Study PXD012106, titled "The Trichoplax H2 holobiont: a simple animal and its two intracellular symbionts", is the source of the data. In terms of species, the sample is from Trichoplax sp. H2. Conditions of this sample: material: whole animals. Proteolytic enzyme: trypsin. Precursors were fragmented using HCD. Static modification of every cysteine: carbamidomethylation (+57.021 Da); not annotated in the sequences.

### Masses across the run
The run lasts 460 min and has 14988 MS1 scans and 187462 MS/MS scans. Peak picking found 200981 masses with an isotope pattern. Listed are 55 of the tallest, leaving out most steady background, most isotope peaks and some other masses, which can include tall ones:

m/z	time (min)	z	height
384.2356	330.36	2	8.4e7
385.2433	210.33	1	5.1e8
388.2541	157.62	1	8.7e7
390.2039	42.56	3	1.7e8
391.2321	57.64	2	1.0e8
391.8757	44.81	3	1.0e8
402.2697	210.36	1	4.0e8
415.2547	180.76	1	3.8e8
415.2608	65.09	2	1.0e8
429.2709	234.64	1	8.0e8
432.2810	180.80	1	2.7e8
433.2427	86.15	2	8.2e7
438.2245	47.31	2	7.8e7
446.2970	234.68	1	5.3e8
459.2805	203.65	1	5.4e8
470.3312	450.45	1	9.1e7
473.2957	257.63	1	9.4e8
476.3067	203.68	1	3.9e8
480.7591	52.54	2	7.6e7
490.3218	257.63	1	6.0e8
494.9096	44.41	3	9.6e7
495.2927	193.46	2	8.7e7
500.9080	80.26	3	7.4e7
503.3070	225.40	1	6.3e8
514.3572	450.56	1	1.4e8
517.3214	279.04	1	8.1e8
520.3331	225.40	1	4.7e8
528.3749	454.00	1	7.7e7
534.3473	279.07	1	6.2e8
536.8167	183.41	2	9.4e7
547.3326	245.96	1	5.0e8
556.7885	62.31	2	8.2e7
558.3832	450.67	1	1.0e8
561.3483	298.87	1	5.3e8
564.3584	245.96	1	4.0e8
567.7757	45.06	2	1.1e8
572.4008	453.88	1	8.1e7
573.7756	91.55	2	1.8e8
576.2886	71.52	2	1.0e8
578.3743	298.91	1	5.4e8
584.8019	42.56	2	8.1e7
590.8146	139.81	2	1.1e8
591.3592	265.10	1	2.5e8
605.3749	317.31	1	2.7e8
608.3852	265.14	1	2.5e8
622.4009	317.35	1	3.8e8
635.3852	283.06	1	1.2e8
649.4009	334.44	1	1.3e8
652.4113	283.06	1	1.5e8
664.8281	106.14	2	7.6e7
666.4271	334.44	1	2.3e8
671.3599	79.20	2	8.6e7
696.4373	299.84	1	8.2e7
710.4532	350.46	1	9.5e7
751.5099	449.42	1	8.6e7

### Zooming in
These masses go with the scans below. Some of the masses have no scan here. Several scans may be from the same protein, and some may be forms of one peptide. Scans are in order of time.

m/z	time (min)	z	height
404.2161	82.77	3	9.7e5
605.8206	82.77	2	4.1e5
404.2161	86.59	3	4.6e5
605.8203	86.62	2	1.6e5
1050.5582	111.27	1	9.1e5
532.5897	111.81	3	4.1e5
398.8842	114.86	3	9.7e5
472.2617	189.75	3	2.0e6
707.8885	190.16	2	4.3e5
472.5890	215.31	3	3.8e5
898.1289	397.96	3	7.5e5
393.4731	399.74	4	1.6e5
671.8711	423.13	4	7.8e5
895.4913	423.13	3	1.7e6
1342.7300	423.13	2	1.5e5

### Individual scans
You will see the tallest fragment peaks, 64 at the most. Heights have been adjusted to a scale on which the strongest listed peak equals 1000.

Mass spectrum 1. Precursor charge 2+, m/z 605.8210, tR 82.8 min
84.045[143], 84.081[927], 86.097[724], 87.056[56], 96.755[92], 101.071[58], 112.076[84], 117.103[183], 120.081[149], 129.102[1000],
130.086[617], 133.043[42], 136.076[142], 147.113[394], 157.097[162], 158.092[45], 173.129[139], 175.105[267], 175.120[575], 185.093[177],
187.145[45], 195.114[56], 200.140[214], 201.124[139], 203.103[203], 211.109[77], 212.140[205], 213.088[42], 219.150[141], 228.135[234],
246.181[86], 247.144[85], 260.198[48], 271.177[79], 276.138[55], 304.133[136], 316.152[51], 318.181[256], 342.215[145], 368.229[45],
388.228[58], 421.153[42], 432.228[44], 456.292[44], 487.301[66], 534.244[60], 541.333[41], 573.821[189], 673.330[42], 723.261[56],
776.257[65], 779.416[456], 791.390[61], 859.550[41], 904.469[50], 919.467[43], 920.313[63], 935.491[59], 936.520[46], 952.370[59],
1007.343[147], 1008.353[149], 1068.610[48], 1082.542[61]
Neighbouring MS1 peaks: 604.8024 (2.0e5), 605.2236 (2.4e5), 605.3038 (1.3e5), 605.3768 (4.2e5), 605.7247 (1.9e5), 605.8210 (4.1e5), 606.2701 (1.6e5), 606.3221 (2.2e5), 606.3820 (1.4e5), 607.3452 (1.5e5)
Ion assignments: 84.081 (Imm-K-17) | 86.097 (Imm-L/I) | 129.102 (y1-18) | 130.086 (y1-17) | 133.043 (Imm-C(cam)) | 136.076 (Imm-Y) | 147.113 (y1) | 212.140 (b2-64) | 246.181 (y2) | 276.138 (b2) | 304.133 (int M(ox)GV) | 368.229 (b4-64) | 421.153 (int PYC) | 432.228 (b4) | 573.821 (parent-64^2) | 779.416 (y6) | 1082.542 (y9)
Proposed sequence: KM(ox)GVPYCIVK
Assignment confidence: very high, 99%
From: 60S ribosomal protein L7a (TRIADDRAFT_37190, B3RP05, Trichoplax adhaerens)

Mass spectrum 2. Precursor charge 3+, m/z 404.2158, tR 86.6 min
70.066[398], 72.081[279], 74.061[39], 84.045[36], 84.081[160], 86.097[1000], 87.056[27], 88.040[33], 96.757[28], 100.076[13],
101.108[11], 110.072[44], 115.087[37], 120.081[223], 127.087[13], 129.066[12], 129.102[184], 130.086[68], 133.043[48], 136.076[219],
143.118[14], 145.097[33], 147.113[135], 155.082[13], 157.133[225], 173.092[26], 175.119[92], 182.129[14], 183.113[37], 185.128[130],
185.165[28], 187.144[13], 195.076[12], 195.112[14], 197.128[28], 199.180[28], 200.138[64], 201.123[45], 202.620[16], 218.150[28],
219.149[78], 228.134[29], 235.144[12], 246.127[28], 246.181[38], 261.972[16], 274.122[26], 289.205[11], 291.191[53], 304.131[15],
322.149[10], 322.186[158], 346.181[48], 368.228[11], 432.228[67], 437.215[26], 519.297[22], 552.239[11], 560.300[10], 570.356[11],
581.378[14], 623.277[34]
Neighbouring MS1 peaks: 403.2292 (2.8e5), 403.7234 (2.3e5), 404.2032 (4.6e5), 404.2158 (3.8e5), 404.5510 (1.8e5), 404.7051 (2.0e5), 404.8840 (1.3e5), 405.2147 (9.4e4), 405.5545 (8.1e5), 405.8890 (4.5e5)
Same neutral mass as scan 1, in a different charge state, but 4 min later. Recurring here: scan 1's b4, y1 and y2.
Ion assignments: 70.066 (Imm-P) | 72.081 (Imm-V) | 74.061 (y1^2) | 84.081 (Imm-K-17) | 86.097 (Imm-L/I) | 101.108 (a1) | 129.102 (y1-18) | 130.086 (y1-17) | 133.043 (Imm-C(cam)) | 136.076 (Imm-Y) | 147.113 (y1) | 197.128 (int VP) | 246.127 (int CI-28) | 246.181 (y2) | 274.122 (int CI) | 304.131 (int M(ox)GV) | 368.228 (b4-64) | 432.228 (b4) | 519.297 (y4)
Proposed sequence: KM(ox)GVPYCIVK
Assignment confidence: high, 90%
From: 60S ribosomal protein L7a (TRIADDRAFT_37190, B3RP05, Trichoplax adhaerens)

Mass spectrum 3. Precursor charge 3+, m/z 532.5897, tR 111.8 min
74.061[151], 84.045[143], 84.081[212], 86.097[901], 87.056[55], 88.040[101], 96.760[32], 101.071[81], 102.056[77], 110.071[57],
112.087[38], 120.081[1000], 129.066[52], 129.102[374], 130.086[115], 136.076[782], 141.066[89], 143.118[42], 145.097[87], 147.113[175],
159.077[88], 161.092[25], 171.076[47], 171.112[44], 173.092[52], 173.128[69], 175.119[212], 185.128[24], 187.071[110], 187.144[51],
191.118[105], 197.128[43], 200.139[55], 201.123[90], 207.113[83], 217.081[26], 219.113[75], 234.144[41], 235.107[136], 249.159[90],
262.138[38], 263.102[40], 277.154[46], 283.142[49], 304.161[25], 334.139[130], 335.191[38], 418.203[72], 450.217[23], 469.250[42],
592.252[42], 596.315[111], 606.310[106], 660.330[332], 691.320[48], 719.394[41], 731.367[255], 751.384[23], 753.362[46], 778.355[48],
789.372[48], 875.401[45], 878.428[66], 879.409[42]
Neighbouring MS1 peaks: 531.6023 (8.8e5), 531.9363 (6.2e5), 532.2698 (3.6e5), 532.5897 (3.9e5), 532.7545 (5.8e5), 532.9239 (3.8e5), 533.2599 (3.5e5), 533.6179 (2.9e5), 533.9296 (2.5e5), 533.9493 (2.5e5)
Ion assignments: 74.061 (y1^2) | 84.045 (Imm-E-18) | 84.081 (Imm-K-17) | 86.097 (Imm-L/I) | 87.056 (Imm-N) | 88.040 (Imm-D) | 102.056 (Imm-E) | 129.102 (y1-18) | 130.086 (y1-17) | 145.097 (a2) | 147.113 (y1) | 173.092 (b2) | 262.138 (y2) | 592.252 (y5) | 691.320 (y6) | 778.355 (y7) | 879.409 (y8)
Proposed sequence: TATCLAVTSVNSEDK
Assignment confidence: very high, 99%
From: 60S ribosomal protein L7a (TRIADDRAFT_37190, B3RP05, Trichoplax adhaerens)
Probably co-isolated: ADFAELNER, 2+, precursor 532.75. Ions: 175.119 (y1) | 187.071 (b2) | 304.161 (y2) | 334.139 (b3) | 418.203 (y3) | 660.330 (y5) | 731.367 (y6)

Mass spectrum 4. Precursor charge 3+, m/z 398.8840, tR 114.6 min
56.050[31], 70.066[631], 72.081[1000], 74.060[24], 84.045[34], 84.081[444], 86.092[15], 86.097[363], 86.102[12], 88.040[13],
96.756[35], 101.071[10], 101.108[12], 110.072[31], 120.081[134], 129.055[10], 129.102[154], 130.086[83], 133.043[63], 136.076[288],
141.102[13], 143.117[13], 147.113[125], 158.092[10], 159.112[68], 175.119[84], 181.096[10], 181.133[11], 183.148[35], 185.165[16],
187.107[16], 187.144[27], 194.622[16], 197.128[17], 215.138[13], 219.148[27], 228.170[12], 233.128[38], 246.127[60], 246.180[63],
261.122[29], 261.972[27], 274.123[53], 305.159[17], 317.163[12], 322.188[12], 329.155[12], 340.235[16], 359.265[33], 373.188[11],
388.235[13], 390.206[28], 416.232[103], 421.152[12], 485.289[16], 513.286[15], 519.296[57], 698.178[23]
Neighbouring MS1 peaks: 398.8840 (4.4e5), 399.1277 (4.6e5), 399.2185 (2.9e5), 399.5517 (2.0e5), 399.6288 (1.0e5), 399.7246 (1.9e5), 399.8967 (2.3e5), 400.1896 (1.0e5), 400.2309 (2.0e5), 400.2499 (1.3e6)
Compared with scan 2, this peptide measures about 16.00 Da lighter. Shared peaks include that scan's y1, y1^2, y2 and y4. Shifted by that mass: scan 2's b4 to 416.232.
Ion assignments: 70.066 (Imm-P) | 72.081 (Imm-V) | 74.060 (y1^2) | 84.081 (Imm-K-17) | 86.097 (Imm-L/I) | 101.108 (a1) | 129.102 (y1-18) | 130.086 (y1-17) | 133.043 (Imm-C(cam)) | 136.076 (Imm-Y) | 147.113 (y1) | 197.128 (int VP) | 228.170 (y2-18) | 233.128 (int PY-28) | 246.127 (int CI-28) | 246.180 (y2) | 261.122 (int PY) | 274.123 (int CI) | 317.163 (b3) | 359.265 (y3) | 373.188 (int CIV) | 388.235 (a4) | 390.206 (y6^2) | 416.232 (b4) | 421.152 (int PYC) | 485.289 (a5) | 513.286 (b5) | 519.296 (y4)
Proposed sequence: KMGVPYCIVK
Assignment confidence: very high, 99%
From: 60S ribosomal protein L7a (TRIADDRAFT_37190, B3RP05, Trichoplax adhaerens)

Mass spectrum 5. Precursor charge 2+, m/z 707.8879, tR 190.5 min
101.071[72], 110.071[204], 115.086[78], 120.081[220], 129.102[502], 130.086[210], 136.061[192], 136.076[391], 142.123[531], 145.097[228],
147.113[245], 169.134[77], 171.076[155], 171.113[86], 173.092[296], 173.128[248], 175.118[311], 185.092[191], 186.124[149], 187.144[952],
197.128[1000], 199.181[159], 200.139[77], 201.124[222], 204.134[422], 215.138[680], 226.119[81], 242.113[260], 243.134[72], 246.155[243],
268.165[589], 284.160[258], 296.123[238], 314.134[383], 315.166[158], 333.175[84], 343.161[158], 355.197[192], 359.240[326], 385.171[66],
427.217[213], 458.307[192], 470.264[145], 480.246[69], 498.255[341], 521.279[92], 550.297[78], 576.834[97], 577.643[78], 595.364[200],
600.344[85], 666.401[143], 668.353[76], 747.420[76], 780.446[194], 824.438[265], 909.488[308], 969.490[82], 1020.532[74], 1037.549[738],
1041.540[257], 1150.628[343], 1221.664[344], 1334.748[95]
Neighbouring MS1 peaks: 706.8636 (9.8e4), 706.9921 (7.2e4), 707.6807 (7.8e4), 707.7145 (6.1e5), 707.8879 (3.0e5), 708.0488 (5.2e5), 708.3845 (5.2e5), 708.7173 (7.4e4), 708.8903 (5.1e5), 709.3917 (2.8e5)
Ion assignments: 110.071 (Imm-H) | 120.081 (Imm-F) | 129.102 (y1-18) | 130.086 (y1-17) | 147.113 (y1) | 186.124 (y2-18) | 204.134 (y2) | 315.166 (y3-18) | 333.175 (y3) | 668.353 (b6) | 747.420 (y7)
Proposed sequence: FGLNHVTSLIEGK
Assignment confidence: high, 90%
From: 60S ribosomal protein L7a (TRIADDRAFT_37190, B3RP05, Trichoplax adhaerens)
Probably co-isolated: ITASTPSELAIQENAHVLAR, 3+, precursor 707.71. Ions: 175.118 (y1) | 215.138 (b2) | 246.155 (y2) | 359.240 (y3) | 458.307 (y4) | 595.364 (y5) | 666.401 (y6) | 780.446 (y7) | 909.488 (y8) | 1037.549 (y9) | 1150.628 (y10) | 1221.664 (y11) | 1334.748 (y12)

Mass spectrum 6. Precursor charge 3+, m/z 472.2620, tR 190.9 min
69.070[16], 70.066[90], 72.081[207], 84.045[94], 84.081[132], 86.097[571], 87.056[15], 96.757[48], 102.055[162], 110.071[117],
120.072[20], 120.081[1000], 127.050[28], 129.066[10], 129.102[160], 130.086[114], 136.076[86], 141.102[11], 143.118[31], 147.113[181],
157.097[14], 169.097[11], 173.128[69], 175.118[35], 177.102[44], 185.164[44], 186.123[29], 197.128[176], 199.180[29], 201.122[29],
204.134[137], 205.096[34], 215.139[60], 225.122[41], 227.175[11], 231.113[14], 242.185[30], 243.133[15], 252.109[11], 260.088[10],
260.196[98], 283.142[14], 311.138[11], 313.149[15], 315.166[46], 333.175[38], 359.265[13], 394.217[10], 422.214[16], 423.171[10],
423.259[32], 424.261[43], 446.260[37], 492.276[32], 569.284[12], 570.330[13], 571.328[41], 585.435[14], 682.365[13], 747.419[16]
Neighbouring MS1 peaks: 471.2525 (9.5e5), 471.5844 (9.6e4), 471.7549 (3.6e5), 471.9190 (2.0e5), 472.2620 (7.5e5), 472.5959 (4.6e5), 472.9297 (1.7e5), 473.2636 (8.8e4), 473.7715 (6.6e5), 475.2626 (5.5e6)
The same neutral mass as scan 5, at another charge and at about the same time. The peaks in common include that scan's y1, y2, y3 and y7.
Ion assignments: 72.081 (Imm-V) | 84.045 (Imm-E-18) | 84.081 (Imm-K-17) | 86.097 (Imm-L/I) | 87.056 (Imm-N) | 102.055 (Imm-E) | 110.071 (Imm-H) | 120.081 (Imm-F) | 129.102 (y1-18) | 130.086 (y1-17) | 147.113 (y1) | 173.128 (int VT-28) | 177.102 (a2) | 186.123 (y2-18) | 199.180 (int LI-28) | 201.122 (int VT) | 204.134 (y2) | 205.096 (b2) | 215.139 (int IE-28) | 225.122 (int IE-18) | 227.175 (int LI) | 243.133 (int IE) | 252.109 (int NH) | 315.166 (y3-18) | 333.175 (y3) | 422.214 (int GLNH) | 446.260 (y4) | 492.276 (y9^2) | 569.284 (b5) | 747.419 (y7)
Proposed sequence: FGLNHVTSLIEGK
Assignment confidence: very high, 99%
From: 60S ribosomal protein L7a (TRIADDRAFT_37190, B3RP05, Trichoplax adhaerens)

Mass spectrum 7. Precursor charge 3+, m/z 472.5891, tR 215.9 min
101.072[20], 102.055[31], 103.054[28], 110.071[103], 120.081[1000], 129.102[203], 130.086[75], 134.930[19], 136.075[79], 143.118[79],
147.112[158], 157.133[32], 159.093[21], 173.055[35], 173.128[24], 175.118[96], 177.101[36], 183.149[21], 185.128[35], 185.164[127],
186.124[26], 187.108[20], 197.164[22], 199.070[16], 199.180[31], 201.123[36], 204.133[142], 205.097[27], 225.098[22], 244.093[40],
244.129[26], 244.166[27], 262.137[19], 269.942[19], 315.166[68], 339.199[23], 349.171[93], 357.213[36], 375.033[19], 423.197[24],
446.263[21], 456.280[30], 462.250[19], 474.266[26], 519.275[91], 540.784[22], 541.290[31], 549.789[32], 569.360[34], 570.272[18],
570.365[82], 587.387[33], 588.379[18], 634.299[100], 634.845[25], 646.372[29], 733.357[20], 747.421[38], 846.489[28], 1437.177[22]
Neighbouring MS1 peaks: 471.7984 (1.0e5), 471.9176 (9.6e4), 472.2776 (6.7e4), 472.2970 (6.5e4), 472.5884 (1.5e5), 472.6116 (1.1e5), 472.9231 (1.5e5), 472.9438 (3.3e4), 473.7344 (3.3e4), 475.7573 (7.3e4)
Relative to scan 6, this peptide measures about 0.98 Da heavier. Recurring here: scan 6's b2, y1, y2, y4 and y7. Moved by the same mass: that scan's b5 to 570.272.
Ion assignments: 102.055 (Imm-E) | 110.071 (Imm-H) | 120.081 (Imm-F) | 129.102 (y1-18) | 130.086 (y1-17) | 147.112 (y1) | 173.128 (int VT-28) | 177.101 (a2) | 186.124 (y2-18) | 187.108 (y2-17) | 201.123 (int VT) | 204.133 (y2) | 205.097 (b2) | 315.166 (y3-18) | 423.197 (int GLN(deam)H) | 446.263 (y4) | 540.784 (y10-18^2) | 549.789 (y10^2) | 570.272 (b5) | 634.845 (y12^2) | 646.372 (y6) | 747.421 (y7) | 846.489 (y8)
Proposed sequence: FGLN(deam)HVTSLIEGK
Assignment confidence: high, 95%
From: 60S ribosomal protein L7a (TRIADDRAFT_37190, B3RP05, Trichoplax adhaerens)

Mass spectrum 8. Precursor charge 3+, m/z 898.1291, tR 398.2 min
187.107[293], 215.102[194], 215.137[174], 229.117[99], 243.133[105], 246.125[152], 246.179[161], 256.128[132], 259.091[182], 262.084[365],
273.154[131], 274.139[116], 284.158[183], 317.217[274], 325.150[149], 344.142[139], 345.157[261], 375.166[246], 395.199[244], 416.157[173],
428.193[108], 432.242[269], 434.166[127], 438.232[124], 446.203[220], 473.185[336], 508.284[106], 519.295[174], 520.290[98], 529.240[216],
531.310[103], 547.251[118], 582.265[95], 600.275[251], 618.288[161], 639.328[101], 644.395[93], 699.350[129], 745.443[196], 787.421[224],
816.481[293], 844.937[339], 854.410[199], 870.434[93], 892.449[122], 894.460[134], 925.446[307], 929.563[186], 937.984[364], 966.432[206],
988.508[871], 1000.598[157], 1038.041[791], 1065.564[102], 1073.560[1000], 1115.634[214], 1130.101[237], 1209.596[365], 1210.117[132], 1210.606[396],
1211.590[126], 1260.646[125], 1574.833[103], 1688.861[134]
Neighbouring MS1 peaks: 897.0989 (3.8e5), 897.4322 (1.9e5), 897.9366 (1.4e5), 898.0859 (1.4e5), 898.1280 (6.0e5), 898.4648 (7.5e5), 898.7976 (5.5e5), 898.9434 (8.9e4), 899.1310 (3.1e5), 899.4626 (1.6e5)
Ion assignments: 187.107 (int SV) | 215.102 (int VD) | 215.137 (int TL) | 246.179 (y2) | 256.128 (b3-18) | 262.084 (int TC) | 274.139 (b3) | 317.217 (y3) | 345.157 (int CLA) | 375.166 (int TCL) | 416.157 (b4-18) | 432.242 (y4) | 434.166 (b4) | 446.203 (int ATCL) | 529.240 (b5-18) | 531.310 (y5) | 547.251 (b5) | 600.275 (b6-18) | 618.288 (b6) | 644.395 (y6) | 699.350 (b7-18) | 745.443 (y7) | 816.481 (y8) | 844.937 (y16^2) | 892.449 (parent-17^3) | 894.460 (y17^2) | 929.563 (y9) | 937.984 (y18^2) | 988.508 (y19^2) | 1000.598 (y10) | 1038.041 (y20^2) | 1073.560 (y21^2) | 1115.634 (y11) | 1130.101 (y22^2) | 1210.117 (y23^2) | 1260.646 (y24^2) | 1574.833 (y15) | 1688.861 (y16)
Proposed sequence: TATCLAVTSVNSEDKN(deam)ALATLVDAVK
Assignment confidence: high, 85%
Alternative assignments: TATCLAVTSVN(deam)SEDKNALATLVDAVK - very low, 10%
Positional isomers that this scan does not fully resolve.
From: 60S ribosomal protein L7a (TRIADDRAFT_37190, B3RP05, Trichoplax adhaerens)

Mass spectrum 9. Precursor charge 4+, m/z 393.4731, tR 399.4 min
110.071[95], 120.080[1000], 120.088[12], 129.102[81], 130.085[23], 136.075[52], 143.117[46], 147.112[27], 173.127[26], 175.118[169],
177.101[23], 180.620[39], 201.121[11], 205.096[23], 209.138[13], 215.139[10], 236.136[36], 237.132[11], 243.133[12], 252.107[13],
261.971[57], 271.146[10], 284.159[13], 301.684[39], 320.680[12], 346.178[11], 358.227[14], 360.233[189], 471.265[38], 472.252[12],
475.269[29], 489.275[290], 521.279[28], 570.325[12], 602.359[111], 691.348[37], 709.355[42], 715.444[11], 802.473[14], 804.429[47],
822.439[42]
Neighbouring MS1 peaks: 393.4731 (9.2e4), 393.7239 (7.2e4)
Against scan 6, the neutral mass is about 156.10 Da heavier. Shared peaks include scan 6's b2. Shifted by that mass, divided by the ion's charge: scan 6's y2 to 360.233 (y3 here), y3 to 489.275 (y4 here), y4 to 602.359 (y5 here), y9^2 to 570.325 (y10^2 here).
Ion assignments: 110.071 (Imm-H) | 120.080 (Imm-F) | 173.127 (int VT-28) | 175.118 (y1) | 177.101 (a2) | 180.620 (y3^2) | 201.121 (int VT) | 205.096 (b2) | 209.138 (int HV-28) | 215.139 (int IE-28) | 236.136 (y4-18^2) | 237.132 (int HV) | 243.133 (int IE) | 252.107 (int NH) | 301.684 (y5^2) | 358.227 (y6^2) | 360.233 (y3) | 471.265 (y4-18) | 472.252 (y4-17) | 475.269 (y13^3) | 489.275 (y4) | 570.325 (y10^2) | 602.359 (y5) | 715.444 (y6) | 802.473 (y7)
Proposed sequence: FGLNHVTSLIEGKR
Assignment confidence: very high, 99%
From: 60S ribosomal protein L7a (TRIADDRAFT_37190, B3RP05, Trichoplax adhaerens)

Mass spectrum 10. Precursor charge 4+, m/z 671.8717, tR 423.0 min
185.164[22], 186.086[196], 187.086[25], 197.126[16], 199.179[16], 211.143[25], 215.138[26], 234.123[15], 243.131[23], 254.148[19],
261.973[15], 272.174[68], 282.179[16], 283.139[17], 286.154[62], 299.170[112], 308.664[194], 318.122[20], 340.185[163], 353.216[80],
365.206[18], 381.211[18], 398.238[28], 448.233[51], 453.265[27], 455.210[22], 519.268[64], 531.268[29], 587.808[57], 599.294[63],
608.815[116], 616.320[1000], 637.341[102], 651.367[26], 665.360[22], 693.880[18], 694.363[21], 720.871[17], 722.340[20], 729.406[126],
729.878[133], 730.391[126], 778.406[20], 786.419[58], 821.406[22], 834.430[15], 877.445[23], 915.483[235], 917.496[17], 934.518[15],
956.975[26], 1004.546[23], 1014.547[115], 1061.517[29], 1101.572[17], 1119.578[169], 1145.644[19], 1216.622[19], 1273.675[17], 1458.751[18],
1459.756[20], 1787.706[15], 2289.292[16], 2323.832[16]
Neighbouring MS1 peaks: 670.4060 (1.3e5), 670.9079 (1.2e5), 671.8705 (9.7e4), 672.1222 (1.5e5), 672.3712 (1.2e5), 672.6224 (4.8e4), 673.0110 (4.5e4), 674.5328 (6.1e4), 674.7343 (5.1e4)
Ion assignments: 186.086 (b2) | 211.143 (int PI) | 215.138 (int IE-28) | 243.131 (int IE) | 282.179 (int LPA) | 286.154 (int VW) | 299.170 (b3) | 308.664 (y5^2) | 318.122 (y2-17) | 340.185 (int PIE) | 365.206 (y6^2) | 381.211 (b4-17) | 398.238 (b4) | 448.233 (y3) | 453.265 (int PIEL) | 455.210 (int DPIE) | 519.268 (y4) | 599.294 (y5-17) | 608.815 (b12^2) | 616.320 (y5) | 665.360 (b13^2) | 720.871 (b14-18^2) | 729.406 (y6) | 729.878 (b14^2) | 786.419 (b15^2) | 915.483 (y7) | 1004.546 (b10) | 1014.547 (y8) | 1101.572 (b11-18) | 1119.578 (b11) | 1216.622 (b12) | 1458.751 (b14) | 1459.756 (b14 iso1)
Proposed sequence: ANLVAIAHDVDPIELVVWLPALCR
Assignment confidence: very high, 99%
From: 60S ribosomal protein L7a (TRIADDRAFT_37190, B3RP05, Trichoplax adhaerens)

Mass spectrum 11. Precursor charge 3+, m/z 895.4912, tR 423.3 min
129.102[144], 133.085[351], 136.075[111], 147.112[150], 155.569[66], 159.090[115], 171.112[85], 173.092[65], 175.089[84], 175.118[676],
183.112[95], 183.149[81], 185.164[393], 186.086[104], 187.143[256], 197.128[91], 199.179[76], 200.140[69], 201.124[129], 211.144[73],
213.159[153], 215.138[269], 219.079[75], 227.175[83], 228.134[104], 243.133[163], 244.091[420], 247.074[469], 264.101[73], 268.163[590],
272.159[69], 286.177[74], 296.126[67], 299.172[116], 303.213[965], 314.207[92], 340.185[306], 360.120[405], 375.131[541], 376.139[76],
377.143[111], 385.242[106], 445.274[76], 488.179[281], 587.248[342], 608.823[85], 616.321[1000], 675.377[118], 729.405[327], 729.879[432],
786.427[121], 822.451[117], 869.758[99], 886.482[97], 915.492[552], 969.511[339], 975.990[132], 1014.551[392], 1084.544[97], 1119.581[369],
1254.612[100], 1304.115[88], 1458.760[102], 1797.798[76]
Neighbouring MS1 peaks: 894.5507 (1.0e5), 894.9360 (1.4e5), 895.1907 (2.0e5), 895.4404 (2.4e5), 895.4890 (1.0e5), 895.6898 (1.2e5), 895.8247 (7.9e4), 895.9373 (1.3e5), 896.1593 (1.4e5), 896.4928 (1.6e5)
The same neutral mass as scan 10, in a different charge state and at about the same time. Recurring here: that scan's b12^2, b14, b14^2, b15^2, y5, y6, y7 and y8.
Ion assignments: 159.090 (Imm-W) | 175.118 (y1) | 186.086 (b2) | 299.172 (b3) | 340.185 (int PIE) | 608.823 (b12^2) | 616.321 (y5) | 729.405 (y6) | 729.879 (b14^2) | 786.427 (b15^2) | 915.492 (y7) | 969.511 (b18-18^2) | 1014.551 (y8) | 1119.581 (b11) | 1458.760 (b14)
Proposed sequence: ANLVAIAHDVDPIELVVWLPALCR
Assignment confidence: high, 90%
From: 60S ribosomal protein L7a (TRIADDRAFT_37190, B3RP05, Trichoplax adhaerens)

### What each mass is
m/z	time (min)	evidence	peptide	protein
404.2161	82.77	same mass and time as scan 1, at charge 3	KM(ox)GVPYCIVK	60S ribosomal protein L7a (B3RP05)
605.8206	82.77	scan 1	KM(ox)GVPYCIVK	60S ribosomal protein L7a (B3RP05)
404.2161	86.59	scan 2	KM(ox)GVPYCIVK	60S ribosomal protein L7a (B3RP05)
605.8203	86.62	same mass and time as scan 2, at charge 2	KM(ox)GVPYCIVK	60S ribosomal protein L7a (B3RP05)
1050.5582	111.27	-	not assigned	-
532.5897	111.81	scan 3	TATCLAVTSVNSEDK	60S ribosomal protein L7a (B3RP05)
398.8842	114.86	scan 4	KMGVPYCIVK	60S ribosomal protein L7a (B3RP05)
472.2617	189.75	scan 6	FGLNHVTSLIEGK	60S ribosomal protein L7a (B3RP05)
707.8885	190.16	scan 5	FGLNHVTSLIEGK	60S ribosomal protein L7a (B3RP05)
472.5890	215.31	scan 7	FGLN(deam)HVTSLIEGK	60S ribosomal protein L7a (B3RP05)
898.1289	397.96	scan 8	TATCLAVTSVNSEDKN(deam)ALATLVDAVK (site uncertain)	60S ribosomal protein L7a (B3RP05)
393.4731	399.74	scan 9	FGLNHVTSLIEGKR	60S ribosomal protein L7a (B3RP05)
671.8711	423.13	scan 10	ANLVAIAHDVDPIELVVWLPALCR	60S ribosomal protein L7a (B3RP05)
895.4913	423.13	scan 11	ANLVAIAHDVDPIELVVWLPALCR	60S ribosomal protein L7a (B3RP05)
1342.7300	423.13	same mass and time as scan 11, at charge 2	ANLVAIAHDVDPIELVVWLPALCR	60S ribosomal protein L7a (B3RP05)

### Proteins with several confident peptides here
- Scans 1, 2, 3, 4, 5, 6, 7, 8, 9, 10 and 11: 6 peptides of 60S ribosomal protein L7a (TRIADDRAFT_37190, B3RP05, Trichoplax adhaerens). These scans cover residues 137-184 and 197-222 of its 265 residues.